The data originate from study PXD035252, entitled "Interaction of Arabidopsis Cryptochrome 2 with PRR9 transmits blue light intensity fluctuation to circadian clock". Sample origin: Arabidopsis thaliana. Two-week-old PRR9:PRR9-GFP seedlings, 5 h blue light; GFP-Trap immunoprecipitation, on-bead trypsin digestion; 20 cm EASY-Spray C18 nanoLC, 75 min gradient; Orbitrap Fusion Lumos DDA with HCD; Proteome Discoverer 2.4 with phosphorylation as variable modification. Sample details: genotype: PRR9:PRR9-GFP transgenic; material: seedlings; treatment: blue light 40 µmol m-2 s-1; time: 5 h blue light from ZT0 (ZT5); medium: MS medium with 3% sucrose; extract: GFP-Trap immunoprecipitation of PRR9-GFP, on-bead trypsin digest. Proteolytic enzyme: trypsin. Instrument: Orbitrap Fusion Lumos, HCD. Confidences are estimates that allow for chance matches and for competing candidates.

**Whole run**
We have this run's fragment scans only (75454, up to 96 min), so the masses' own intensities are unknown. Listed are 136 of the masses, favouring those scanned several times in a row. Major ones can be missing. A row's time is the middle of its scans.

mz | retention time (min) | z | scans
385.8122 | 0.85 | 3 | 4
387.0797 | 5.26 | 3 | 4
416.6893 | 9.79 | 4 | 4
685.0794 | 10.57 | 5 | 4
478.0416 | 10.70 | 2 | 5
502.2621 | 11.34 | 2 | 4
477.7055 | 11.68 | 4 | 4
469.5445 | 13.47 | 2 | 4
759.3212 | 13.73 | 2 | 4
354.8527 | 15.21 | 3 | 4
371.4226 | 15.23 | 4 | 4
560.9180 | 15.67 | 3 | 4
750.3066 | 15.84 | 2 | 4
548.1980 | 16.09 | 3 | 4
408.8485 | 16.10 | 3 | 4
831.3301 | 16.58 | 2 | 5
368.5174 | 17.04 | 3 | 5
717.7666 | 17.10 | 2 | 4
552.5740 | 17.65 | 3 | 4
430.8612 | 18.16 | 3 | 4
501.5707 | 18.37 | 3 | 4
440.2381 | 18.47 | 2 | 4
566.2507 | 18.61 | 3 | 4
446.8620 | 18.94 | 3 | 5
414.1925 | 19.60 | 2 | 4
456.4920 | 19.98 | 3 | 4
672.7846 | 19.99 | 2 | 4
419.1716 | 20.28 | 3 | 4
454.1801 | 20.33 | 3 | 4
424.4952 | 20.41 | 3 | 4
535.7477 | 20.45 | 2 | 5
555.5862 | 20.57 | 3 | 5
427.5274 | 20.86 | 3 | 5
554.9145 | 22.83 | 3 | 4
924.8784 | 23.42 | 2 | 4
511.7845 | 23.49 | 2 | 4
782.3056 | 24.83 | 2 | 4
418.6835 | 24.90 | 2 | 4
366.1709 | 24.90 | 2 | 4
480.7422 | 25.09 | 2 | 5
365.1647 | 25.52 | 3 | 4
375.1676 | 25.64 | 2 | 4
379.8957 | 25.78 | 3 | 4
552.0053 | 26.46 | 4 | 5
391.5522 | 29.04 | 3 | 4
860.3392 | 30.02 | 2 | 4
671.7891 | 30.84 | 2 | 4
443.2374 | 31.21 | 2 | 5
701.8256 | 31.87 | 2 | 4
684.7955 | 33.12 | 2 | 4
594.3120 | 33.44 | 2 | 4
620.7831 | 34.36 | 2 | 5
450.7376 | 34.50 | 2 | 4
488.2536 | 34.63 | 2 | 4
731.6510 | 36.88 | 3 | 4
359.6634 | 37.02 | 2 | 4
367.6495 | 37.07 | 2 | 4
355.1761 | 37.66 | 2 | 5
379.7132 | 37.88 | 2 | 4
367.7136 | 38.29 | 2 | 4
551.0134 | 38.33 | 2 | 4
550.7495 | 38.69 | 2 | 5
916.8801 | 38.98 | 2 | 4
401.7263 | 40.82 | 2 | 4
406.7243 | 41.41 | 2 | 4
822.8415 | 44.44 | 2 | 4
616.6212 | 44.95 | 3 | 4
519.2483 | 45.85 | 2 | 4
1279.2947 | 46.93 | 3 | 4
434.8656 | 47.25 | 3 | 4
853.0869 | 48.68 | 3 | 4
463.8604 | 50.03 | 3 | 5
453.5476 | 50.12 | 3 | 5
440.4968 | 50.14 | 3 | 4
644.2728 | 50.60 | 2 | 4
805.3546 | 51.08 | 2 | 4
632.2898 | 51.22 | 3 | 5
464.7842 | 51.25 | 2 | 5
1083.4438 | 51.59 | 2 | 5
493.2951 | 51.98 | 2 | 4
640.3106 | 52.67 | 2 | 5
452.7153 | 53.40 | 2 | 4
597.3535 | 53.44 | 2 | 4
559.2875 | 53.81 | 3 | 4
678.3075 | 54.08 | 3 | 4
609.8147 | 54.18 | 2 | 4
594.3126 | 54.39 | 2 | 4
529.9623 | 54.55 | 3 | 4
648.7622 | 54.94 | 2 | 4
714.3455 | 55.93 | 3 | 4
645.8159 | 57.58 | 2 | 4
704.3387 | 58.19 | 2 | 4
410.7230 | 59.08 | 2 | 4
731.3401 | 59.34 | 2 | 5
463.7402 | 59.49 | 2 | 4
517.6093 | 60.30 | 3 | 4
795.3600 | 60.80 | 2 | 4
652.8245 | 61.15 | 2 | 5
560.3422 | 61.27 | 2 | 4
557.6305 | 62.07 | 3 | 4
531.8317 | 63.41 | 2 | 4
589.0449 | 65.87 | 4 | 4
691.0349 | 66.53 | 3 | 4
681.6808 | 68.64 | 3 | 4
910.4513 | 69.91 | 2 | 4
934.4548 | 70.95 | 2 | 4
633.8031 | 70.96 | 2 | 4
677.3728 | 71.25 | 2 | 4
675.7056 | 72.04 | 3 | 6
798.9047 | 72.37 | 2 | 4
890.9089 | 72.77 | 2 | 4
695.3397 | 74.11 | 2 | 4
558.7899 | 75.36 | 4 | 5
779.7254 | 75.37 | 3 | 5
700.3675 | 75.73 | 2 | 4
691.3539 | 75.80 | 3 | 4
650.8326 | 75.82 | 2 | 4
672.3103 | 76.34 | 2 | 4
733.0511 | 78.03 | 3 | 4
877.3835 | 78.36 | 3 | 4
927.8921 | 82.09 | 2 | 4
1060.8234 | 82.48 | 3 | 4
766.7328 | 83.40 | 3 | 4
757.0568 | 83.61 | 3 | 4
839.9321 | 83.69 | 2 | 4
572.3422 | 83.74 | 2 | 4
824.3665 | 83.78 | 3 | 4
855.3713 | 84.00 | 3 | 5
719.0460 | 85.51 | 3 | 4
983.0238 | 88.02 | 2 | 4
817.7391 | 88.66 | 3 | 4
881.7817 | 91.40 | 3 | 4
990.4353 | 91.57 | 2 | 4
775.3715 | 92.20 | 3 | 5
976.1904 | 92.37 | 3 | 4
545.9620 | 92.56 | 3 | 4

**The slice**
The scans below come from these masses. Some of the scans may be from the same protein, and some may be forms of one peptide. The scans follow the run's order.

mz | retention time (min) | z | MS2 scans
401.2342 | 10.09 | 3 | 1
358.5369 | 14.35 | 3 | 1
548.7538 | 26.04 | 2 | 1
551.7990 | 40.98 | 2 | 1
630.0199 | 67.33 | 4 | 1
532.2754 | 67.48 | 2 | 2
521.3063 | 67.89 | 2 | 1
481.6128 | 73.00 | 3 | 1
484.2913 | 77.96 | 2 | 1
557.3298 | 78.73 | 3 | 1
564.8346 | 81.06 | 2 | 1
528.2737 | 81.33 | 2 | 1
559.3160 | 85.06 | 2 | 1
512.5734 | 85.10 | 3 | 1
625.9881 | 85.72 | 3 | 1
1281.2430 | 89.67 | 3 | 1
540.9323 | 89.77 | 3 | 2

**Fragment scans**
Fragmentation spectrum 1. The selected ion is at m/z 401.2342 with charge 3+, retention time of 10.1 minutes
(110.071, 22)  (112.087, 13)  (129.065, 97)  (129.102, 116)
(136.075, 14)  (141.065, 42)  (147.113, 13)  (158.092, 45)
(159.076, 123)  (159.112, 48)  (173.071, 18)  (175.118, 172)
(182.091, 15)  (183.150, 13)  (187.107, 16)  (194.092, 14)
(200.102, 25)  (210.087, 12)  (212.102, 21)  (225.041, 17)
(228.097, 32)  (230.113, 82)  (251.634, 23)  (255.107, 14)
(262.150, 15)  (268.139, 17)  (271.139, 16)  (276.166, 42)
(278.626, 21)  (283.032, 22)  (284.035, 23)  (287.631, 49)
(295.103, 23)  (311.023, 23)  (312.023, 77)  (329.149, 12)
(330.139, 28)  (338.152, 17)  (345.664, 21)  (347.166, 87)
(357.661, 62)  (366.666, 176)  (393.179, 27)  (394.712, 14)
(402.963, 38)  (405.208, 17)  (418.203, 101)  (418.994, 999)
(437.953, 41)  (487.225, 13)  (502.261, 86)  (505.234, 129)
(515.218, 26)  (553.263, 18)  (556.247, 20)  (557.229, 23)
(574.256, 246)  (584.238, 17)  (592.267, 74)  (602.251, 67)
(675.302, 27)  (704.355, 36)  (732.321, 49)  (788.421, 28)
Candidate: KVSVGTKPETR (90%)
Fragment annotation:
(110.071, 22)(?)  (112.087, 13)(imm R-NH3)  (129.065, 97)(?)  (129.102, 116)(?)
(136.075, 14)(?)  (141.065, 42)(?)  (147.113, 13)(?)  (158.092, 45)(y(1)-NH3)
(159.076, 123)(?)  (159.112, 48)(?)  (173.071, 18)(?)  (175.118, 172)(y(1))
(182.091, 15)(?)  (183.150, 13)(?)  (187.107, 16)(?)  (194.092, 14)(?)
(200.102, 25)(?)  (210.087, 12)(?)  (212.102, 21)(?)  (225.041, 17)(?)
(228.097, 32)(?)  (230.113, 82)(?)  (251.634, 23)(y(4)^2)  (255.107, 14)(?)
(262.150, 15)(?)  (268.139, 17)(?)  (271.139, 16)(?)  (276.166, 42)(y(2))
(278.626, 21)(?)  (283.032, 22)(?)  (284.035, 23)(?)  (287.631, 49)(?)
(295.103, 23)(?)  (311.023, 23)(?)  (312.023, 77)(?)  (329.149, 12)(?)
(330.139, 28)(?)  (338.152, 17)(?)  (345.664, 21)(?)  (347.166, 87)(?)
(357.661, 62)(?)  (366.666, 176)(?)  (393.179, 27)(?)  (394.712, 14)(y(7)^2)
(402.963, 38)(?)  (405.208, 17)(y(3))  (418.203, 101)(?)  (418.994, 999)(?)
(437.953, 41)(?)  (487.225, 13)(?)  (502.261, 86)(y(4))  (505.234, 129)(?)
(515.218, 26)(?)  (553.263, 18)(?)  (556.247, 20)(?)  (557.229, 23)(?)
(574.256, 246)(?)  (584.238, 17)(?)  (592.267, 74)(?)  (602.251, 67)(?)
(675.302, 27)(?)  (704.355, 36)(?)  (732.321, 49)(?)  (788.421, 28)(y(7))

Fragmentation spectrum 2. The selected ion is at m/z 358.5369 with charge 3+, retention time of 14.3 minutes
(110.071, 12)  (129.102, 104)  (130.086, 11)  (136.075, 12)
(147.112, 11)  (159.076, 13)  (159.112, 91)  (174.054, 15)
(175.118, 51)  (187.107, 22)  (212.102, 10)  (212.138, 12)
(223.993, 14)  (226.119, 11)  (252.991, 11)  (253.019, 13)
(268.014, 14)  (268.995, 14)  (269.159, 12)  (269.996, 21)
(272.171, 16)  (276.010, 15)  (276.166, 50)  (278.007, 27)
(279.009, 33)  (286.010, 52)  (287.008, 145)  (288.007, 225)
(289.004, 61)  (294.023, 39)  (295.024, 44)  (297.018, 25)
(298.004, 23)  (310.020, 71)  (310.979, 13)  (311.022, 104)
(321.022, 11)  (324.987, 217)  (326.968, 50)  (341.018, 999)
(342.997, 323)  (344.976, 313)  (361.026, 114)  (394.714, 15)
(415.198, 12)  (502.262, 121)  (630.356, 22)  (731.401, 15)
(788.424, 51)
Compared with scan 1, the neutral mass is about 128.09 Da lighter. Shared peaks include that scan's y(1), y(2), y(4), y(7) and y(7)^2.
Candidate: VSVGTKPETR (90%)
Fragment annotation:
(110.071, 12)(?)  (129.102, 104)(?)  (130.086, 11)(?)  (136.075, 12)(?)
(147.112, 11)(?)  (159.076, 13)(?)  (159.112, 91)(a(2))  (174.054, 15)(?)
(175.118, 51)(y(1))  (187.107, 22)(b(2))  (212.102, 10)(?)  (212.138, 12)(?)
(223.993, 14)(?)  (226.119, 11)(?)  (252.991, 11)(?)  (253.019, 13)(?)
(268.014, 14)(?)  (268.995, 14)(?)  (269.159, 12)(?)  (269.996, 21)(?)
(272.171, 16)(?)  (276.010, 15)(?)  (276.166, 50)(y(2))  (278.007, 27)(?)
(279.009, 33)(?)  (286.010, 52)(?)  (287.008, 145)(?)  (288.007, 225)(?)
(289.004, 61)(?)  (294.023, 39)(?)  (295.024, 44)(?)  (297.018, 25)(?)
(298.004, 23)(?)  (310.020, 71)(?)  (310.979, 13)(?)  (311.022, 104)(?)
(321.022, 11)(?)  (324.987, 217)(?)  (326.968, 50)(?)  (341.018, 999)(?)
(342.997, 323)(?)  (344.976, 313)(?)  (361.026, 114)(?)  (394.714, 15)(y(7)^2)
(415.198, 12)(?)  (502.262, 121)(y(4))  (630.356, 22)(y(5))  (731.401, 15)(y(6))
(788.424, 51)(y(7))

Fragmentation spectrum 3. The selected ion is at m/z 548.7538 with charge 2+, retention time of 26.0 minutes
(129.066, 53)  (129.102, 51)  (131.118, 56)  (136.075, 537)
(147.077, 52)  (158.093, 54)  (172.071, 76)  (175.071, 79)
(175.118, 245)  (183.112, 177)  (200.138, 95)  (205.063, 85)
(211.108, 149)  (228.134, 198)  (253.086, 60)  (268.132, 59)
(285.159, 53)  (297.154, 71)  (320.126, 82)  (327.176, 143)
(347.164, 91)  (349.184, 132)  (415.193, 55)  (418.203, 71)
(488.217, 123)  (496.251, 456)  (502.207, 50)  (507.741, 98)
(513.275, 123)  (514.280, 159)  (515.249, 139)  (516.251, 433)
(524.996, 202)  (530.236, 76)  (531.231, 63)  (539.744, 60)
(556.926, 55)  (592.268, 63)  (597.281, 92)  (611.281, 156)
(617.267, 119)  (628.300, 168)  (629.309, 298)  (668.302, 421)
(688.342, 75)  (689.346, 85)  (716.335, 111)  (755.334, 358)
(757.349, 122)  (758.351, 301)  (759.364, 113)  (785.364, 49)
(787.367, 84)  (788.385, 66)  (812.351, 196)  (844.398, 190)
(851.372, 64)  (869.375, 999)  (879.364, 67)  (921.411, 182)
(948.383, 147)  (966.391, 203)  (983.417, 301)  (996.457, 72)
Candidate: LNGGSGDFSSR (99%)
Fragment annotation:
(129.066, 53)(?)  (129.102, 51)(?)  (131.118, 56)(?)  (136.075, 537)(?)
(147.077, 52)(internal-SS-CO)  (158.093, 54)(y(1)-NH3)  (172.071, 76)(internal-NG)  (175.071, 79)(internal-SS)
(175.118, 245)(y(1))  (183.112, 177)(?)  (200.138, 95)(a(2))  (205.063, 85)(?)
(211.108, 149)(b(2)-NH3)  (228.134, 198)(b(2))  (253.086, 60)(?)  (268.132, 59)(b(3)-NH3)
(285.159, 53)(b(3))  (297.154, 71)(?)  (320.126, 82)(internal-GDF)  (327.176, 143)(?)
(347.164, 91)(?)  (349.184, 132)(y(3))  (415.193, 55)(?)  (418.203, 71)(?)
(488.217, 123)(?)  (496.251, 456)(y(4))  (502.207, 50)(?)  (507.741, 98)(?)
(513.275, 123)(?)  (514.280, 159)(?)  (515.249, 139)(?)  (516.251, 433)(?)
(524.996, 202)(?)  (530.236, 76)(?)  (531.231, 63)(?)  (539.744, 60)(precursor-H2O^2)
(556.926, 55)(?)  (592.268, 63)(?)  (597.281, 92)(?)  (611.281, 156)(y(5))
(617.267, 119)(?)  (628.300, 168)(?)  (629.309, 298)(?)  (668.302, 421)(y(6))
(688.342, 75)(?)  (689.346, 85)(?)  (716.335, 111)(?)  (755.334, 358)(y(7))
(757.349, 122)(?)  (758.351, 301)(?)  (759.364, 113)(?)  (785.364, 49)(?)
(787.367, 84)(?)  (788.385, 66)(?)  (812.351, 196)(y(8))  (844.398, 190)(?)
(851.372, 64)(y(9)-H2O)  (869.375, 999)(y(9))  (879.364, 67)(?)  (921.411, 182)(?)
(948.383, 147)(?)  (966.391, 203)(y(10)-NH3)  (983.417, 301)(y(10))  (996.457, 72)(?)

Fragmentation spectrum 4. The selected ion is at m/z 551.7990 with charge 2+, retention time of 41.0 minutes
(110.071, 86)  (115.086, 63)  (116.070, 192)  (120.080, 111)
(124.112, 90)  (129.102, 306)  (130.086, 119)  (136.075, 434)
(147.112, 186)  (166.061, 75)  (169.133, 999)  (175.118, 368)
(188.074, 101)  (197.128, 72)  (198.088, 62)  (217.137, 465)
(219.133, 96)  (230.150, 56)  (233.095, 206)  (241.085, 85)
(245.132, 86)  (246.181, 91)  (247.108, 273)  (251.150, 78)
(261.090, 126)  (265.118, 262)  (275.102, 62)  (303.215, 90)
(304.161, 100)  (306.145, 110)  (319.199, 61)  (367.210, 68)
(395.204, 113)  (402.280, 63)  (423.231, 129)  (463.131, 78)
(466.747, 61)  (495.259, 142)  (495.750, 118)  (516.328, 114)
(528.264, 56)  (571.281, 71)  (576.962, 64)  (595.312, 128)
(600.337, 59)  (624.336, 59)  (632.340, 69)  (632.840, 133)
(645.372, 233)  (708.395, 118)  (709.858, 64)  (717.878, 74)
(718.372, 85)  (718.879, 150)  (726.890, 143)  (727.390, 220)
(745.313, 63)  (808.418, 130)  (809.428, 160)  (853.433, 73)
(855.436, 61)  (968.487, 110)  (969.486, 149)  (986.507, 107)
Candidate: LGSHIFEATK (99%)
Fragment annotation:
(110.071, 86)(imm H)  (115.086, 63)(?)  (116.070, 192)(?)  (120.080, 111)(imm F)
(124.112, 90)(?)  (129.102, 306)(y(1)-H2O)  (130.086, 119)(y(1)-NH3)  (136.075, 434)(?)
(147.112, 186)(y(1))  (166.061, 75)(?)  (169.133, 999)(?)  (175.118, 368)(?)
(188.074, 101)(?)  (197.128, 72)(?)  (198.088, 62)(?)  (217.137, 465)(?)
(219.133, 96)(?)  (230.150, 56)(a(3))  (233.095, 206)(?)  (241.085, 85)(?)
(245.132, 86)(?)  (246.181, 91)(?)  (247.108, 273)(?)  (251.150, 78)(?)
(261.090, 126)(?)  (265.118, 262)(?)  (275.102, 62)(?)  (303.215, 90)(?)
(304.161, 100)(?)  (306.145, 110)(?)  (319.199, 61)(y(3))  (367.210, 68)(a(4))
(395.204, 113)(b(4))  (402.280, 63)(?)  (423.231, 129)(y(7)^2)  (463.131, 78)(?)
(466.747, 61)(y(8)^2)  (495.259, 142)(y(9)^2)  (495.750, 118)(?)  (516.328, 114)(?)
(528.264, 56)(?)  (571.281, 71)(?)  (576.962, 64)(?)  (595.312, 128)(y(5))
(600.337, 59)(?)  (624.336, 59)(?)  (632.340, 69)(?)  (632.840, 133)(?)
(645.372, 233)(?)  (708.395, 118)(y(6))  (709.858, 64)(?)  (717.878, 74)(?)
(718.372, 85)(?)  (718.879, 150)(?)  (726.890, 143)(?)  (727.390, 220)(?)
(745.313, 63)(?)  (808.418, 130)(?)  (809.428, 160)(?)  (853.433, 73)(?)
(855.436, 61)(b(8))  (968.487, 110)(?)  (969.486, 149)(?)  (986.507, 107)(?)

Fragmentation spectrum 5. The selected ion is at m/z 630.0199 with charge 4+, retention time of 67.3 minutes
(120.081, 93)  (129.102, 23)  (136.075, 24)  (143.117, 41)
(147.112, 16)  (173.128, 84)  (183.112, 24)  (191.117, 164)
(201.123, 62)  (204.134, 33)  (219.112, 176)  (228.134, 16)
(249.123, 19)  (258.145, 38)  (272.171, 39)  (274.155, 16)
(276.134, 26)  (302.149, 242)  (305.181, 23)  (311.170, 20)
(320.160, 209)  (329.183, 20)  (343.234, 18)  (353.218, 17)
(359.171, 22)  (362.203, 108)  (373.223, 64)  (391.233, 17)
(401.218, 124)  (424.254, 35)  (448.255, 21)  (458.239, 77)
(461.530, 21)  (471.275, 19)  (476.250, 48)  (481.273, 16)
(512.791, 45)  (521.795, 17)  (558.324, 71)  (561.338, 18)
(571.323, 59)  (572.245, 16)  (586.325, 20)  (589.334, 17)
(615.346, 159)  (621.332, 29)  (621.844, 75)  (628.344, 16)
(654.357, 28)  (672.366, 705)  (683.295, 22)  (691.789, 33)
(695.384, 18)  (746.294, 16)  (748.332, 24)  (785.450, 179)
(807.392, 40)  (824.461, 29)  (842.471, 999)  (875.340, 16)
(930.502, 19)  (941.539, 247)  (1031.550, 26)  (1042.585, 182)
Candidate: GRQDDDKWEHDLFEDDDEPR (90%)
Fragment annotation:
(120.081, 93)(imm F)  (129.102, 23)(?)  (136.075, 24)(?)  (143.117, 41)(?)
(147.112, 16)(?)  (173.128, 84)(?)  (183.112, 24)(?)  (191.117, 164)(?)
(201.123, 62)(?)  (204.134, 33)(?)  (219.112, 176)(?)  (228.134, 16)(?)
(249.123, 19)(?)  (258.145, 38)(?)  (272.171, 39)(y(2))  (274.155, 16)(?)
(276.134, 26)(?)  (302.149, 242)(?)  (305.181, 23)(?)  (311.170, 20)(?)
(320.160, 209)(?)  (329.183, 20)(?)  (343.234, 18)(?)  (353.218, 17)(?)
(359.171, 22)(?)  (362.203, 108)(?)  (373.223, 64)(?)  (391.233, 17)(?)
(401.218, 124)(y(3))  (424.254, 35)(?)  (448.255, 21)(?)  (458.239, 77)(?)
(461.530, 21)(b(11)^3)  (471.275, 19)(?)  (476.250, 48)(?)  (481.273, 16)(?)
(512.791, 45)(?)  (521.795, 17)(?)  (558.324, 71)(?)  (561.338, 18)(?)
(571.323, 59)(?)  (572.245, 16)(b(5))  (586.325, 20)(?)  (589.334, 17)(?)
(615.346, 159)(?)  (621.332, 29)(?)  (621.844, 75)(?)  (628.344, 16)(?)
(654.357, 28)(?)  (672.366, 705)(?)  (683.295, 22)(?)  (691.789, 33)(b(11)^2)
(695.384, 18)(?)  (746.294, 16)(y(6))  (748.332, 24)(b(12)^2)  (785.450, 179)(?)
(807.392, 40)(?)  (824.461, 29)(?)  (842.471, 999)(?)  (875.340, 16)(y(7))
(930.502, 19)(?)  (941.539, 247)(?)  (1031.550, 26)(?)  (1042.585, 182)(?)
Probably mixed in: AFTVGIGGPVGTGK (2+, m/z 630.85): y(1) 147.11, y(2) 204.13, b(2) 219.11, y(3) 305.18, b(3) 320.16, y(4) 362.20, b(5) 476.25, y(6) 558.32, b(6) 589.33, y(7) 615.35, y(8) 672.37, y(9) 785.45, y(10) 842.47, y(11) 941.54, y(12) 1042.59

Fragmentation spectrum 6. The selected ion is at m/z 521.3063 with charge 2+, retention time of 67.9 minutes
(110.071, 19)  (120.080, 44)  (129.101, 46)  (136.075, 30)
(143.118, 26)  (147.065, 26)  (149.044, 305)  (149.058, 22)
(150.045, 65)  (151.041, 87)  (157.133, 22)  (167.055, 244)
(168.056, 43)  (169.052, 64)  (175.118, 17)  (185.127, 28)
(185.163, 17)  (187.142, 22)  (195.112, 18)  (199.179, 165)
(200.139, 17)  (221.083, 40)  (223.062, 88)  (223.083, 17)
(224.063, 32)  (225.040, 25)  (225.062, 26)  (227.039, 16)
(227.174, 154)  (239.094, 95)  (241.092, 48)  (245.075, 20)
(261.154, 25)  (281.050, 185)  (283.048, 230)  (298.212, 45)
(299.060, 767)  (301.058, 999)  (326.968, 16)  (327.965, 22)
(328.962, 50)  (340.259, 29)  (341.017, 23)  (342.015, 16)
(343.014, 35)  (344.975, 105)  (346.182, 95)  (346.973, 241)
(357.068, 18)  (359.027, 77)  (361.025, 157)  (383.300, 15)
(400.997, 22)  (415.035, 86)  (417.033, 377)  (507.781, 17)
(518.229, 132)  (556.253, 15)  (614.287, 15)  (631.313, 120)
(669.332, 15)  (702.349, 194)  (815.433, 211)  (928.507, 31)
Candidate: ILLALGDNRG (95%)
Fragment annotation:
(110.071, 19)(?)  (120.080, 44)(?)  (129.101, 46)(?)  (136.075, 30)(?)
(143.118, 26)(?)  (147.065, 26)(?)  (149.044, 305)(?)  (149.058, 22)(?)
(150.045, 65)(?)  (151.041, 87)(?)  (157.133, 22)(?)  (167.055, 244)(?)
(168.056, 43)(?)  (169.052, 64)(?)  (175.118, 17)(?)  (185.127, 28)(?)
(185.163, 17)(?)  (187.142, 22)(?)  (195.112, 18)(?)  (199.179, 165)(a(2))
(200.139, 17)(?)  (221.083, 40)(?)  (223.062, 88)(?)  (223.083, 17)(?)
(224.063, 32)(?)  (225.040, 25)(?)  (225.062, 26)(?)  (227.039, 16)(?)
(227.174, 154)(b(2))  (239.094, 95)(?)  (241.092, 48)(?)  (245.075, 20)(?)
(261.154, 25)(?)  (281.050, 185)(?)  (283.048, 230)(?)  (298.212, 45)(?)
(299.060, 767)(?)  (301.058, 999)(?)  (326.968, 16)(?)  (327.965, 22)(?)
(328.962, 50)(?)  (340.259, 29)(b(3))  (341.017, 23)(?)  (342.015, 16)(?)
(343.014, 35)(?)  (344.975, 105)(?)  (346.182, 95)(y(3))  (346.973, 241)(?)
(357.068, 18)(?)  (359.027, 77)(?)  (361.025, 157)(?)  (383.300, 15)(?)
(400.997, 22)(?)  (415.035, 86)(?)  (417.033, 377)(?)  (507.781, 17)(?)
(518.229, 132)(y(5))  (556.253, 15)(?)  (614.287, 15)(y(6)-NH3)  (631.313, 120)(y(6))
(669.332, 15)(?)  (702.349, 194)(y(7))  (815.433, 211)(y(8))  (928.507, 31)(y(9))

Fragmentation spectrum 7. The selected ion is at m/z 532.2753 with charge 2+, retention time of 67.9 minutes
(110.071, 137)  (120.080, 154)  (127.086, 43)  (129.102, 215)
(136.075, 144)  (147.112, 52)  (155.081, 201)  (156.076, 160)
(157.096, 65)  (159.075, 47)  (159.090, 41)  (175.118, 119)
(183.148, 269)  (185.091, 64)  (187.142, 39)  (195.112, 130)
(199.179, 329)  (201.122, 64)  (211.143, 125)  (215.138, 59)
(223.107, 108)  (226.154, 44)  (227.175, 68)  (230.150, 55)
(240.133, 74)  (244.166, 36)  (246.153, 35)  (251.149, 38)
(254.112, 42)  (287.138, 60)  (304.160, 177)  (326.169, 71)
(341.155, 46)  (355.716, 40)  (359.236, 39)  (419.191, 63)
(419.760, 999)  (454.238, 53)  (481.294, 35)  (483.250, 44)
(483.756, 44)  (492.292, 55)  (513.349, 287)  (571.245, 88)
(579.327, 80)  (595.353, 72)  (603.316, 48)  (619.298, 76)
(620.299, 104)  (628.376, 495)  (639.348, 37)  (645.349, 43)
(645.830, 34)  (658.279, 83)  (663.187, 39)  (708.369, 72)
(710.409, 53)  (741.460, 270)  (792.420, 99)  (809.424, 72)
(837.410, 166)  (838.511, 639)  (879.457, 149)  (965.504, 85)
Candidate: SPSFILDER (90%)
Fragment annotation:
(110.071, 137)(?)  (120.080, 154)(imm F)  (127.086, 43)(?)  (129.102, 215)(?)
(136.075, 144)(?)  (147.112, 52)(?)  (155.081, 201)(?)  (156.076, 160)(?)
(157.096, 65)(a(2))  (159.075, 47)(?)  (159.090, 41)(?)  (175.118, 119)(y(1))
(183.148, 269)(?)  (185.091, 64)(b(2))  (187.142, 39)(?)  (195.112, 130)(?)
(199.179, 329)(?)  (201.122, 64)(?)  (211.143, 125)(?)  (215.138, 59)(?)
(223.107, 108)(?)  (226.154, 44)(?)  (227.175, 68)(?)  (230.150, 55)(?)
(240.133, 74)(?)  (244.166, 36)(?)  (246.153, 35)(?)  (251.149, 38)(?)
(254.112, 42)(b(3)-H2O)  (287.138, 60)(y(2)-NH3)  (304.160, 177)(y(2))  (326.169, 71)(?)
(341.155, 46)(?)  (355.716, 40)(?)  (359.236, 39)(?)  (419.191, 63)(b(4))
(419.760, 999)(?)  (454.238, 53)(?)  (481.294, 35)(?)  (483.250, 44)(?)
(483.756, 44)(?)  (492.292, 55)(?)  (513.349, 287)(?)  (571.245, 88)(?)
(579.327, 80)(?)  (595.353, 72)(?)  (603.316, 48)(?)  (619.298, 76)(?)
(620.299, 104)(?)  (628.376, 495)(?)  (639.348, 37)(?)  (645.349, 43)(b(6))
(645.830, 34)(?)  (658.279, 83)(?)  (663.187, 39)(?)  (708.369, 72)(?)
(710.409, 53)(?)  (741.460, 270)(?)  (792.420, 99)(y(6))  (809.424, 72)(?)
(837.410, 166)(?)  (838.511, 639)(?)  (879.457, 149)(y(7))  (965.504, 85)(?)

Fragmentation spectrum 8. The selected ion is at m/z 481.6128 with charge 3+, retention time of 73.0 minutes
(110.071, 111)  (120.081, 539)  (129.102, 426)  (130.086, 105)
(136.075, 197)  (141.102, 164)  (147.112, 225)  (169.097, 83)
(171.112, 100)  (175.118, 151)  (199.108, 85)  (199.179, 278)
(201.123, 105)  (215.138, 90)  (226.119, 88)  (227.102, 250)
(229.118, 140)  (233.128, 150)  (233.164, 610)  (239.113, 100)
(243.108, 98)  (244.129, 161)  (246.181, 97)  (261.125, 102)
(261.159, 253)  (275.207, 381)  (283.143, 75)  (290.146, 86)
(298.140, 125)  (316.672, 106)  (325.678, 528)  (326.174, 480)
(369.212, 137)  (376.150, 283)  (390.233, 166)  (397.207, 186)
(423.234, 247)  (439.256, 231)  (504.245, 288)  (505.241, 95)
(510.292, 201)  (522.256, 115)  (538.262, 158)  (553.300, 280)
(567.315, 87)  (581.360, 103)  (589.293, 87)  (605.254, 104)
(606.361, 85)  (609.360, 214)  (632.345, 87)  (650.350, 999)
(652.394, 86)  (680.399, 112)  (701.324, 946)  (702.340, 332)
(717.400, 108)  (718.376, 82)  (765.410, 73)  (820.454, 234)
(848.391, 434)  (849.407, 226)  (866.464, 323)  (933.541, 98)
Candidate: APEVILGLPYDKK (99%)
Fragment annotation:
(110.071, 111)(?)  (120.081, 539)(?)  (129.102, 426)(y(1)-H2O)  (130.086, 105)(y(1)-NH3)
(136.075, 197)(imm Y)  (141.102, 164)(a(2))  (147.112, 225)(y(1))  (169.097, 83)(b(2))
(171.112, 100)(?)  (175.118, 151)(?)  (199.108, 85)(?)  (199.179, 278)(?)
(201.123, 105)(?)  (215.138, 90)(?)  (226.119, 88)(?)  (227.102, 250)(?)
(229.118, 140)(?)  (233.128, 150)(?)  (233.164, 610)(?)  (239.113, 100)(?)
(243.108, 98)(?)  (244.129, 161)(?)  (246.181, 97)(?)  (261.125, 102)(?)
(261.159, 253)(?)  (275.207, 381)(y(2))  (283.143, 75)(?)  (290.146, 86)(?)
(298.140, 125)(b(3))  (316.672, 106)(y(5)-H2O^2)  (325.678, 528)(y(5)^2)  (326.174, 480)(?)
(369.212, 137)(a(4))  (376.150, 283)(internal-PYD)  (390.233, 166)(y(3))  (397.207, 186)(b(4))
(423.234, 247)(?)  (439.256, 231)(internal-PEVI)  (504.245, 288)(internal-PYDK)  (505.241, 95)(?)
(510.292, 201)(b(5))  (522.256, 115)(?)  (538.262, 158)(?)  (553.300, 280)(y(4))
(567.315, 87)(?)  (581.360, 103)(?)  (589.293, 87)(?)  (605.254, 104)(?)
(606.361, 85)(?)  (609.360, 214)(internal-PEVILG)  (632.345, 87)(y(5)-H2O)  (650.350, 999)(y(5))
(652.394, 86)(?)  (680.399, 112)(b(7))  (701.324, 946)(?)  (702.340, 332)(?)
(717.400, 108)(?)  (718.376, 82)(?)  (765.410, 73)(?)  (820.454, 234)(y(7))
(848.391, 434)(?)  (849.407, 226)(?)  (866.464, 323)(?)  (933.541, 98)(y(8))

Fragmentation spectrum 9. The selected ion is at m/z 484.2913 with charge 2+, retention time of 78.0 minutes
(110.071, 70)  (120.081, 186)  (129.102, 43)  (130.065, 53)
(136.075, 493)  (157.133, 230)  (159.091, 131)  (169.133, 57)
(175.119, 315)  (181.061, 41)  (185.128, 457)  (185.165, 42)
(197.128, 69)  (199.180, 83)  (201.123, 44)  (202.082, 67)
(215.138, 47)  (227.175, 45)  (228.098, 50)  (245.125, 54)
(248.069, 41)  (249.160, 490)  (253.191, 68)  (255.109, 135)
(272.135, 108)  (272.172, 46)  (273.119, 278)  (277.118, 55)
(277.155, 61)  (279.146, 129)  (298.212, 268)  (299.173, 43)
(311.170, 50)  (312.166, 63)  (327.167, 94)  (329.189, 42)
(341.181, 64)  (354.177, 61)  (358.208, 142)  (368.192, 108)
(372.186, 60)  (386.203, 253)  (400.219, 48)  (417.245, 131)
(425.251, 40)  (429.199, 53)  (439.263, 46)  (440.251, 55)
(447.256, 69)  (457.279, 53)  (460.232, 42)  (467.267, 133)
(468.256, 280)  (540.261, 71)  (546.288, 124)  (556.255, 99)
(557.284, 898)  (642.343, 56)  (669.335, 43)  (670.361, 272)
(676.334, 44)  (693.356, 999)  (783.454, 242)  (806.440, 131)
Candidate: ALLIPMGPR (99%)
Fragment annotation:
(110.071, 70)(?)  (120.081, 186)(?)  (129.102, 43)(?)  (130.065, 53)(?)
(136.075, 493)(?)  (157.133, 230)(a(2))  (159.091, 131)(?)  (169.133, 57)(?)
(175.119, 315)(y(1))  (181.061, 41)(?)  (185.128, 457)(b(2))  (185.165, 42)(?)
(197.128, 69)(?)  (199.180, 83)(?)  (201.123, 44)(?)  (202.082, 67)(?)
(215.138, 47)(?)  (227.175, 45)(?)  (228.098, 50)(?)  (245.125, 54)(?)
(248.069, 41)(?)  (249.160, 490)(?)  (253.191, 68)(?)  (255.109, 135)(?)
(272.135, 108)(?)  (272.172, 46)(y(2))  (273.119, 278)(?)  (277.118, 55)(?)
(277.155, 61)(?)  (279.146, 129)(y(5)^2)  (298.212, 268)(b(3))  (299.173, 43)(?)
(311.170, 50)(?)  (312.166, 63)(y(3)-NH3)  (327.167, 94)(?)  (329.189, 42)(y(3))
(341.181, 64)(?)  (354.177, 61)(?)  (358.208, 142)(?)  (368.192, 108)(?)
(372.186, 60)(?)  (386.203, 253)(?)  (400.219, 48)(?)  (417.245, 131)(?)
(425.251, 40)(?)  (429.199, 53)(?)  (439.263, 46)(?)  (440.251, 55)(?)
(447.256, 69)(?)  (457.279, 53)(?)  (460.232, 42)(y(4))  (467.267, 133)(?)
(468.256, 280)(?)  (540.261, 71)(y(5)-NH3)  (546.288, 124)(?)  (556.255, 99)(?)
(557.284, 898)(y(5))  (642.343, 56)(?)  (669.335, 43)(?)  (670.361, 272)(?)
(676.334, 44)(?)  (693.356, 999)(?)  (783.454, 242)(y(7))  (806.440, 131)(?)
Probably mixed in: YIFELER (2+, m/z 485.26): b(2) 277.16, y(3) 417.25, y(4) 546.29, y(5) 693.36, y(6) 806.44

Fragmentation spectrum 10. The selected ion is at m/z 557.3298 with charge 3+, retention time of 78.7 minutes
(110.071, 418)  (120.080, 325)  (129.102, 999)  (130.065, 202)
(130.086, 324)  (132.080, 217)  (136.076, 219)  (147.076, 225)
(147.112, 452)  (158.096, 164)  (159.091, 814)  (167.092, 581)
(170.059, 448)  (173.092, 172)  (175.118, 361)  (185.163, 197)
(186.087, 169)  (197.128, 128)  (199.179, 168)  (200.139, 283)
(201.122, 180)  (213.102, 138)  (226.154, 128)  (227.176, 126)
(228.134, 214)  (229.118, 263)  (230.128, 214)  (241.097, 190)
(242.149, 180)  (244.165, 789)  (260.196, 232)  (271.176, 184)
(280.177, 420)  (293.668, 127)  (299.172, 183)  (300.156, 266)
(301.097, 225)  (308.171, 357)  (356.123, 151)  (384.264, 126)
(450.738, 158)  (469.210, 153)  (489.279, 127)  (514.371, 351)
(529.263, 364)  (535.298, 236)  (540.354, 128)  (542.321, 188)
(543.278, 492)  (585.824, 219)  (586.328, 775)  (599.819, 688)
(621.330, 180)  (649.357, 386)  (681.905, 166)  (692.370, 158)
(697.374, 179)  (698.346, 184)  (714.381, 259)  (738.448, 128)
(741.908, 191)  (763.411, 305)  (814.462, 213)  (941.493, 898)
Candidate: no reliable match

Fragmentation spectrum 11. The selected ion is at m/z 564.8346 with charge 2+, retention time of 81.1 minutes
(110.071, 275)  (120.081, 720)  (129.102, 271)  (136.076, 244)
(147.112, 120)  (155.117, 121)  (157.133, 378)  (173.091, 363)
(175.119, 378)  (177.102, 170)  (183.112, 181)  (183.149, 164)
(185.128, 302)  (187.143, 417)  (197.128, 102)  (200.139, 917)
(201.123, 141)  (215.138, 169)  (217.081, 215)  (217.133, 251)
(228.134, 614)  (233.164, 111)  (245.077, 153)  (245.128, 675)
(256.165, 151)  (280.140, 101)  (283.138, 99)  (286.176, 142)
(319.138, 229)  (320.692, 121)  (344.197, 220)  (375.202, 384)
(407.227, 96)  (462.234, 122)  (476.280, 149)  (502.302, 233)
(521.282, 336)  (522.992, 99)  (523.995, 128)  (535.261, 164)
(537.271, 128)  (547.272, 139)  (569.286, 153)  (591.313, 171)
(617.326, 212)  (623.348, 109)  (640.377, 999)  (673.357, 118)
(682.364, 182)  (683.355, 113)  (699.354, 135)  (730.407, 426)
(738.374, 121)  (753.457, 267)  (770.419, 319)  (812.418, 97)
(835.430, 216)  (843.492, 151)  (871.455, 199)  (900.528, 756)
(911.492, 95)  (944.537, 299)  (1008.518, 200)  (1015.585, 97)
Candidate: IATIIDEVVR (99%)
Fragment annotation:
(110.071, 275)(?)  (120.081, 720)(?)  (129.102, 271)(?)  (136.076, 244)(?)
(147.112, 120)(?)  (155.117, 121)(?)  (157.133, 378)(a(2))  (173.091, 363)(?)
(175.119, 378)(y(1))  (177.102, 170)(?)  (183.112, 181)(?)  (183.149, 164)(?)
(185.128, 302)(b(2))  (187.143, 417)(?)  (197.128, 102)(?)  (200.139, 917)(?)
(201.123, 141)(?)  (215.138, 169)(?)  (217.081, 215)(?)  (217.133, 251)(?)
(228.134, 614)(?)  (233.164, 111)(?)  (245.077, 153)(?)  (245.128, 675)(?)
(256.165, 151)(?)  (280.140, 101)(?)  (283.138, 99)(?)  (286.176, 142)(b(3))
(319.138, 229)(?)  (320.692, 121)(?)  (344.197, 220)(?)  (375.202, 384)(?)
(407.227, 96)(?)  (462.234, 122)(?)  (476.280, 149)(?)  (502.302, 233)(y(4))
(521.282, 336)(?)  (522.992, 99)(?)  (523.995, 128)(?)  (535.261, 164)(?)
(537.271, 128)(?)  (547.272, 139)(?)  (569.286, 153)(?)  (591.313, 171)(?)
(617.326, 212)(y(5))  (623.348, 109)(?)  (640.377, 999)(?)  (673.357, 118)(?)
(682.364, 182)(?)  (683.355, 113)(?)  (699.354, 135)(?)  (730.407, 426)(y(6))
(738.374, 121)(?)  (753.457, 267)(?)  (770.419, 319)(?)  (812.418, 97)(?)
(835.430, 216)(?)  (843.492, 151)(y(7))  (871.455, 199)(?)  (900.528, 756)(?)
(911.492, 95)(?)  (944.537, 299)(y(8))  (1008.518, 200)(?)  (1015.585, 97)(y(9))

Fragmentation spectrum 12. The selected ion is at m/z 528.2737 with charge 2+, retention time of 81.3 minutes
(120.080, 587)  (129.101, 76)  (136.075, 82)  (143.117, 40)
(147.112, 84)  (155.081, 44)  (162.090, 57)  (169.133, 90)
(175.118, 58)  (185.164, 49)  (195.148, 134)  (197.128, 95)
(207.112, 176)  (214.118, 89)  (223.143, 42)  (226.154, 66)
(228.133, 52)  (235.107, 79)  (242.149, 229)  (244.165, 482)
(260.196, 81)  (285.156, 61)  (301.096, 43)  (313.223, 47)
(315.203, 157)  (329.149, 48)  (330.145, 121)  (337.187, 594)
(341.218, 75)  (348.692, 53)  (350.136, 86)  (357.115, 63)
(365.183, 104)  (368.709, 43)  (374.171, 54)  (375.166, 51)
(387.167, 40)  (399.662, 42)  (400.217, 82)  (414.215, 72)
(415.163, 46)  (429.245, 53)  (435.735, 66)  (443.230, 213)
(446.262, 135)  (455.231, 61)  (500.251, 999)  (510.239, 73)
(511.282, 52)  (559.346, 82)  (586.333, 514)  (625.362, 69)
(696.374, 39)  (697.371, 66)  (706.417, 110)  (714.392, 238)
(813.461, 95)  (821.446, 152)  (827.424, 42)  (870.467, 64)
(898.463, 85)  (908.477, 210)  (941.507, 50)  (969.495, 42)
Candidate: FSDFIGELK (99%)
Fragment annotation:
(120.080, 587)(imm F)  (129.101, 76)(y(1)-H2O)  (136.075, 82)(?)  (143.117, 40)(?)
(147.112, 84)(y(1))  (155.081, 44)(?)  (162.090, 57)(?)  (169.133, 90)(?)
(175.118, 58)(?)  (185.164, 49)(?)  (195.148, 134)(?)  (197.128, 95)(?)
(207.112, 176)(a(2))  (214.118, 89)(?)  (223.143, 42)(?)  (226.154, 66)(?)
(228.133, 52)(?)  (235.107, 79)(b(2))  (242.149, 229)(?)  (244.165, 482)(?)
(260.196, 81)(y(2))  (285.156, 61)(?)  (301.096, 43)(?)  (313.223, 47)(?)
(315.203, 157)(?)  (329.149, 48)(?)  (330.145, 121)(?)  (337.187, 594)(?)
(341.218, 75)(?)  (348.692, 53)(?)  (350.136, 86)(b(3))  (357.115, 63)(?)
(365.183, 104)(?)  (368.709, 43)(?)  (374.171, 54)(?)  (375.166, 51)(?)
(387.167, 40)(?)  (399.662, 42)(?)  (400.217, 82)(?)  (414.215, 72)(?)
(415.163, 46)(?)  (429.245, 53)(?)  (435.735, 66)(?)  (443.230, 213)(?)
(446.262, 135)(y(4))  (455.231, 61)(?)  (500.251, 999)(?)  (510.239, 73)(?)
(511.282, 52)(?)  (559.346, 82)(y(5))  (586.333, 514)(?)  (625.362, 69)(?)
(696.374, 39)(?)  (697.371, 66)(?)  (706.417, 110)(y(6))  (714.392, 238)(?)
(813.461, 95)(?)  (821.446, 152)(y(7))  (827.424, 42)(?)  (870.467, 64)(?)
(898.463, 85)(?)  (908.477, 210)(y(8))  (941.507, 50)(?)  (969.495, 42)(?)

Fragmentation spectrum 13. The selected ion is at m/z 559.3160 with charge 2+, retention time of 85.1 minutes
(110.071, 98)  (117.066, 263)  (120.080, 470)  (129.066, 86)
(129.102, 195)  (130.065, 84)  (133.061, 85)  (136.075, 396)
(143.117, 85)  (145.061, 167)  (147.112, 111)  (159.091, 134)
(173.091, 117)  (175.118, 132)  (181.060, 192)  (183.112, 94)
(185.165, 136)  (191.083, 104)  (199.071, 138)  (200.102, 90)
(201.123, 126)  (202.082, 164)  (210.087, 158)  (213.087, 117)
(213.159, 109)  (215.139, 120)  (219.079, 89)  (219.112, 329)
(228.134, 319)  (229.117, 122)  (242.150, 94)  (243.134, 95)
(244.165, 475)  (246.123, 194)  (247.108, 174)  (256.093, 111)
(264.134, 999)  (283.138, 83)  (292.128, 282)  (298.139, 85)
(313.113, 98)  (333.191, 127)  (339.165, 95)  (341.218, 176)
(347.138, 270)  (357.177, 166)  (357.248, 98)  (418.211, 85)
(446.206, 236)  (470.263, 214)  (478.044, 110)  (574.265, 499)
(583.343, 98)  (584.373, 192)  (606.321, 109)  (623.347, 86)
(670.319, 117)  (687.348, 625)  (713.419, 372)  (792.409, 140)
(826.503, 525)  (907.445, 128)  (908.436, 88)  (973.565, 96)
Candidate: [Carbamidomethyl]-SFLELNLPK (70%)
Fragment annotation:
(110.071, 98)(?)  (117.066, 263)(a(1))  (120.080, 470)(imm F)  (129.066, 86)(?)
(129.102, 195)(y(1)-H2O)  (130.065, 84)(?)  (133.061, 85)(?)  (136.075, 396)(?)
(143.117, 85)(?)  (145.061, 167)(b(1))  (147.112, 111)(y(1))  (159.091, 134)(?)
(173.091, 117)(?)  (175.118, 132)(?)  (181.060, 192)(?)  (183.112, 94)(?)
(185.165, 136)(?)  (191.083, 104)(?)  (199.071, 138)(?)  (200.102, 90)(?)
(201.123, 126)(?)  (202.082, 164)(?)  (210.087, 158)(?)  (213.087, 117)(?)
(213.159, 109)(?)  (215.139, 120)(?)  (219.079, 89)(?)  (219.112, 329)(?)
(228.134, 319)(?)  (229.117, 122)(?)  (242.150, 94)(?)  (243.134, 95)(?)
(244.165, 475)(y(2))  (246.123, 194)(?)  (247.108, 174)(?)  (256.093, 111)(?)
(264.134, 999)(a(2))  (283.138, 83)(?)  (292.128, 282)(b(2))  (298.139, 85)(?)
(313.113, 98)(?)  (333.191, 127)(?)  (339.165, 95)(internal-ELN-H2O)  (341.218, 176)(internal-LNL)
(347.138, 270)(?)  (357.177, 166)(internal-ELN)  (357.248, 98)(y(3))  (418.211, 85)(?)
(446.206, 236)(?)  (470.263, 214)(internal-LELN)  (478.044, 110)(?)  (574.265, 499)(?)
(583.343, 98)(?)  (584.373, 192)(y(5))  (606.321, 109)(?)  (623.347, 86)(?)
(670.319, 117)(?)  (687.348, 625)(?)  (713.419, 372)(y(6))  (792.409, 140)(?)
(826.503, 525)(y(7))  (907.445, 128)(?)  (908.436, 88)(?)  (973.565, 96)(y(8))

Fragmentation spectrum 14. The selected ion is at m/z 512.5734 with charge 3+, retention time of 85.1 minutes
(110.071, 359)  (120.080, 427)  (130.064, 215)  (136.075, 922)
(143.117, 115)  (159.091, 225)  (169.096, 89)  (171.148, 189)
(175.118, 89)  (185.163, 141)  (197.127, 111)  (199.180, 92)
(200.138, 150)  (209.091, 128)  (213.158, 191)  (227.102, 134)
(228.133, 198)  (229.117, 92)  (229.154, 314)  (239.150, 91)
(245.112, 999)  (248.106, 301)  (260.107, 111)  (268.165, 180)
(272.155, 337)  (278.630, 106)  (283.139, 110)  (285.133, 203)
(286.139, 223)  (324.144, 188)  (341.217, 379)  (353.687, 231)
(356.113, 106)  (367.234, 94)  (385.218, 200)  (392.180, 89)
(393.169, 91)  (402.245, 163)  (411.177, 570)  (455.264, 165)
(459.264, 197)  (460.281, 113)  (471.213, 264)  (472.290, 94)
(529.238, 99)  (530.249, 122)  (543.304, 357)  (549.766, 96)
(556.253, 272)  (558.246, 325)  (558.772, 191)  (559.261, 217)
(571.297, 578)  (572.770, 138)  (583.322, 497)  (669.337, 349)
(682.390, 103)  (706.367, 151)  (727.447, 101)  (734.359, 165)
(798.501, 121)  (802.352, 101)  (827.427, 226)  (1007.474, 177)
Candidate: VREWYSWHFPE (99%)
Fragment annotation:
(110.071, 359)(imm H)  (120.080, 427)(b(2)-NH3^2)  (130.064, 215)(?)  (136.075, 922)(imm Y)
(143.117, 115)(?)  (159.091, 225)(imm W)  (169.096, 89)(?)  (171.148, 189)(?)
(175.118, 89)(?)  (185.163, 141)(?)  (197.127, 111)(?)  (199.180, 92)(?)
(200.138, 150)(?)  (209.091, 128)(?)  (213.158, 191)(?)  (227.102, 134)(y(2)-H2O)
(228.133, 198)(?)  (229.117, 92)(?)  (229.154, 314)(?)  (239.150, 91)(b(2)-NH3)
(245.112, 999)(y(2))  (248.106, 301)(?)  (260.107, 111)(?)  (268.165, 180)(?)
(272.155, 337)(?)  (278.630, 106)(?)  (283.139, 110)(?)  (285.133, 203)(?)
(286.139, 223)(?)  (324.144, 188)(?)  (341.217, 379)(?)  (353.687, 231)(?)
(356.113, 106)(?)  (367.234, 94)(?)  (385.218, 200)(b(3))  (392.180, 89)(y(3))
(393.169, 91)(?)  (402.245, 163)(?)  (411.177, 570)(internal-SWH)  (455.264, 165)(?)
(459.264, 197)(?)  (460.281, 113)(?)  (471.213, 264)(internal-WHF)  (472.290, 94)(?)
(529.238, 99)(y(4))  (530.249, 122)(?)  (543.304, 357)(a(4))  (549.766, 96)(?)
(556.253, 272)(?)  (558.246, 325)(internal-SWHF)  (558.772, 191)(?)  (559.261, 217)(?)
(571.297, 578)(b(4))  (572.770, 138)(b(8)^2)  (583.322, 497)(?)  (669.337, 349)(?)
(682.390, 103)(?)  (706.367, 151)(a(5))  (727.447, 101)(?)  (734.359, 165)(b(5))
(798.501, 121)(?)  (802.352, 101)(y(6))  (827.427, 226)(?)  (1007.474, 177)(b(7))

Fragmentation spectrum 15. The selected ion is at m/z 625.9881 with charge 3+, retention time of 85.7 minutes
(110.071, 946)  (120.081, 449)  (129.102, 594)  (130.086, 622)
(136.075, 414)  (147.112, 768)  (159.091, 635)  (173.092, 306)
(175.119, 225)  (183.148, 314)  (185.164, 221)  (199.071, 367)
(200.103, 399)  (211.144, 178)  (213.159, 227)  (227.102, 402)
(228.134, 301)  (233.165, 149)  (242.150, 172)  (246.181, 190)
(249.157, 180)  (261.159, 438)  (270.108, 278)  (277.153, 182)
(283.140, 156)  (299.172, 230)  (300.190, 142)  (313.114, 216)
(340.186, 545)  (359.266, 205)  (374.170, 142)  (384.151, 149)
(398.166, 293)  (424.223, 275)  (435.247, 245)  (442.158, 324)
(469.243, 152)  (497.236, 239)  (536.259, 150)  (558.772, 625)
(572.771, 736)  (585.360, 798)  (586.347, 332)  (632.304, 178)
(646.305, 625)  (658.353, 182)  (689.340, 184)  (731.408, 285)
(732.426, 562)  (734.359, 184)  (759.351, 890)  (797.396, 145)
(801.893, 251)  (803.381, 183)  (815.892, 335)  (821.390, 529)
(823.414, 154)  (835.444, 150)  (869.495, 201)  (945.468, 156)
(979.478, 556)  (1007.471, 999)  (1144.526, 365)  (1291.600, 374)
Against scan 14, the neutral mass is about 340.24 Da heavier. Shared peaks include scan 14's b(5), b(7) and b(8)^2. Shifted by that mass: that scan's y(2) to 585.36 (y(5) here), y(3) to 732.43 (y(6) here), y(4) to 869.50 (y(7) here).
Candidate: VREWYSWHFPELVK (99%)
Fragment annotation:
(110.071, 946)(imm H)  (120.081, 449)(b(2)-NH3^2)  (129.102, 594)(y(1)-H2O)  (130.086, 622)(y(1)-NH3)
(136.075, 414)(imm Y)  (147.112, 768)(y(1))  (159.091, 635)(imm W)  (173.092, 306)(?)
(175.119, 225)(?)  (183.148, 314)(?)  (185.164, 221)(internal-LV-CO)  (199.071, 367)(?)
(200.103, 399)(?)  (211.144, 178)(?)  (213.159, 227)(internal-LV)  (227.102, 402)(internal-PE)
(228.134, 301)(?)  (233.165, 149)(?)  (242.150, 172)(?)  (246.181, 190)(y(2))
(249.157, 180)(?)  (261.159, 438)(?)  (270.108, 278)(?)  (277.153, 182)(?)
(283.140, 156)(?)  (299.172, 230)(?)  (300.190, 142)(?)  (313.114, 216)(?)
(340.186, 545)(internal-PEL)  (359.266, 205)(y(3))  (374.170, 142)(internal-FPE)  (384.151, 149)(?)
(398.166, 293)(?)  (424.223, 275)(?)  (435.247, 245)(y(7)^2)  (442.158, 324)(?)
(469.243, 152)(?)  (497.236, 239)(?)  (536.259, 150)(?)  (558.772, 625)(?)
(572.771, 736)(b(8)^2)  (585.360, 798)(y(5))  (586.347, 332)(?)  (632.304, 178)(?)
(646.305, 625)(b(9)^2)  (658.353, 182)(?)  (689.340, 184)(?)  (731.408, 285)(?)
(732.426, 562)(y(6))  (734.359, 184)(b(5))  (759.351, 890)(b(11)^2)  (797.396, 145)(?)
(801.893, 251)(y(12)-H2O^2)  (803.381, 183)(b(6)-H2O)  (815.892, 335)(b(12)^2)  (821.390, 529)(b(6))
(823.414, 154)(?)  (835.444, 150)(?)  (869.495, 201)(y(7))  (945.468, 156)(?)
(979.478, 556)(a(7))  (1007.471, 999)(b(7))  (1144.526, 365)(b(8))  (1291.600, 374)(b(9))

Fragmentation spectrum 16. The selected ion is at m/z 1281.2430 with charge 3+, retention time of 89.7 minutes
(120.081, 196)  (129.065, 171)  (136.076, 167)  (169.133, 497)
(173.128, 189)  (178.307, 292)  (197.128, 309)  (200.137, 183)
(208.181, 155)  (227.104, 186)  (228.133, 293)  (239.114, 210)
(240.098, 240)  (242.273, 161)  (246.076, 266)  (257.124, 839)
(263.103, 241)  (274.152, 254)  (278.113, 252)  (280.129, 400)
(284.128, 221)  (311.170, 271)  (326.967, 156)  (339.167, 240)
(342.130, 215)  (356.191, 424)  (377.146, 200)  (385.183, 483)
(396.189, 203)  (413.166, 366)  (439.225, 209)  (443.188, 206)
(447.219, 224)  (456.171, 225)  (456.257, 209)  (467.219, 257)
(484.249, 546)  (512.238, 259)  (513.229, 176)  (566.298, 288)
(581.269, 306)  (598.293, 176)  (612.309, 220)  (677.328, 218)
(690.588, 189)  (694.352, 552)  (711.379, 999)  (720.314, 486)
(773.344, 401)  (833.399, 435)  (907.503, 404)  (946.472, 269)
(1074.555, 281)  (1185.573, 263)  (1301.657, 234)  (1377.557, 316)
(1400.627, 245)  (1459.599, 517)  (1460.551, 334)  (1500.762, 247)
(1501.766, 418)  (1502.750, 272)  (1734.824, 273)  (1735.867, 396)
Candidate: unassigned

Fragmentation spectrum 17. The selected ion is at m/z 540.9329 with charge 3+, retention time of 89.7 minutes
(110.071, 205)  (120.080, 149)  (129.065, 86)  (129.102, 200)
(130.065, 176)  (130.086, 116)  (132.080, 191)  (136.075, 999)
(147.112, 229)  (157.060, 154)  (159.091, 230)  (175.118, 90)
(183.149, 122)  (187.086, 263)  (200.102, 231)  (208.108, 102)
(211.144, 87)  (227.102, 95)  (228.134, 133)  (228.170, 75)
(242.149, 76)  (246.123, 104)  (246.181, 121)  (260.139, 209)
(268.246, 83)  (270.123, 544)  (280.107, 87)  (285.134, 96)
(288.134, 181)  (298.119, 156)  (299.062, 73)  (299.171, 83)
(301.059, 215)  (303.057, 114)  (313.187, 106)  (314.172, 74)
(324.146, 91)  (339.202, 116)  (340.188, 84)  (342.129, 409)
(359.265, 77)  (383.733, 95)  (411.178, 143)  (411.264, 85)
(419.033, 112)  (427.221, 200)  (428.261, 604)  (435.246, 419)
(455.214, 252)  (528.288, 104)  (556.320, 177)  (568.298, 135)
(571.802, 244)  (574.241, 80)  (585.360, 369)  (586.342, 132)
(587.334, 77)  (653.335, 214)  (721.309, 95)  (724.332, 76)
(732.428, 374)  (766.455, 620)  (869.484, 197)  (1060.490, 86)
Relative to scan 15, the neutral mass is about 255.17 Da lighter. The peaks in common include that scan's y(1), y(2), y(3), y(5), y(6), y(7) and y(7)^2.
Candidate: EWYSWHFPELVK (99%)
Fragment annotation:
(110.071, 205)(imm H)  (120.080, 149)(imm F)  (129.065, 86)(?)  (129.102, 200)(y(1)-H2O)
(130.065, 176)(?)  (130.086, 116)(y(1)-NH3)  (132.080, 191)(?)  (136.075, 999)(imm Y)
(147.112, 229)(y(1))  (157.060, 154)(?)  (159.091, 230)(imm W)  (175.118, 90)(?)
(183.149, 122)(?)  (187.086, 263)(?)  (200.102, 231)(?)  (208.108, 102)(?)
(211.144, 87)(?)  (227.102, 95)(?)  (228.134, 133)(?)  (228.170, 75)(y(2)-H2O)
(242.149, 76)(?)  (246.123, 104)(?)  (246.181, 121)(y(2))  (260.139, 209)(?)
(268.246, 83)(?)  (270.123, 544)(?)  (280.107, 87)(?)  (285.134, 96)(?)
(288.134, 181)(a(2))  (298.119, 156)(b(2)-H2O)  (299.062, 73)(?)  (299.171, 83)(?)
(301.059, 215)(?)  (303.057, 114)(?)  (313.187, 106)(?)  (314.172, 74)(?)
(324.146, 91)(?)  (339.202, 116)(?)  (340.188, 84)(internal-PEL)  (342.129, 409)(?)
(359.265, 77)(y(3))  (383.733, 95)(?)  (411.178, 143)(internal-SWH)  (411.264, 85)(?)
(419.033, 112)(?)  (427.221, 200)(?)  (428.261, 604)(?)  (435.246, 419)(y(7)^2)
(455.214, 252)(?)  (528.288, 104)(y(8)^2)  (556.320, 177)(?)  (568.298, 135)(?)
(571.802, 244)(y(9)^2)  (574.241, 80)(internal-YSWH)  (585.360, 369)(y(5))  (586.342, 132)(?)
(587.334, 77)(?)  (653.335, 214)(y(10)^2)  (721.309, 95)(?)  (724.332, 76)(?)
(732.428, 374)(y(6))  (766.455, 620)(?)  (869.484, 197)(y(7))  (1060.490, 86)(?)

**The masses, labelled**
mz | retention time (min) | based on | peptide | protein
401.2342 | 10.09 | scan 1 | KVSVGTKPETR | SAM domain-containing protein (A0A178UPK1)
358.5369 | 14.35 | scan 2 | VSVGTKPETR | SAM domain-containing protein (A0A178UPK1)
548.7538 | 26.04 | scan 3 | LNGGSGDFSSR | SAM domain-containing protein (A0A178UPK1)
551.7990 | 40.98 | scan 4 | LGSHIFEATK | Nucleolar protein 56 (A0A178WNA8)
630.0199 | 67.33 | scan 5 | GRQDDDKWEHDLFEDDDEPR | SAM domain-containing protein (A0A178UPK1)
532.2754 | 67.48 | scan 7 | SPSFILDER | Translation initiation factor eIF2B subunit alpha (A0A1P8AVS2)
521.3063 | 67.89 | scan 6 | ILLALGDNRG | SAM domain-containing protein (A0A178UPK1)
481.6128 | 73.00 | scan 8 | APEVILGLPYDKK | Protein kinase domain-containing protein (A0A654EQ67)
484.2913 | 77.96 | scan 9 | ALLIPMGPR | SAM domain-containing protein (A0A178UPK1)
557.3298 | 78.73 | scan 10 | unknown | -
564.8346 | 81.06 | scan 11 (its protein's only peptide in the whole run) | IATIIDEVVR | K Homology domain-containing protein (A0A384KSP6) (rests on one peptide)
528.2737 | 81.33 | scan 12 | FSDFIGELK | PAP12
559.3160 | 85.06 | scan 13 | [Carbamidomethyl]-SFLELNLPK (uncertain) | Nucleolar protein 56 (A0A178WNA8), if the peptide is right
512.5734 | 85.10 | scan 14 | VREWYSWHFPE | Nucleolar protein 56 (A0A178WNA8)
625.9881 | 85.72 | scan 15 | VREWYSWHFPELVK | Nucleolar protein 56 (A0A178WNA8)
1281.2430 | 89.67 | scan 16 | unknown | -
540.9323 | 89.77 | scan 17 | EWYSWHFPELVK | Nucleolar protein 56 (A0A178WNA8)

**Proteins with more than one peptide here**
- Scans 1, 2, 3, 5, 6 and 9: 6 peptides of SAM domain-containing protein (AXX17_At5g47350, A0A178UPK1). These scans cover residues 20-30, 41-60, 122-132, 187-195 and 198-207 of its 207 residues.
- Scans 4, 14, 15 and 17: 4 peptides of Nucleolar protein 56 (At1g56110, A0A178WNA8). These scans cover residues 103-112 and 192-205 of its 522 residues. Scan 13 may belong here too.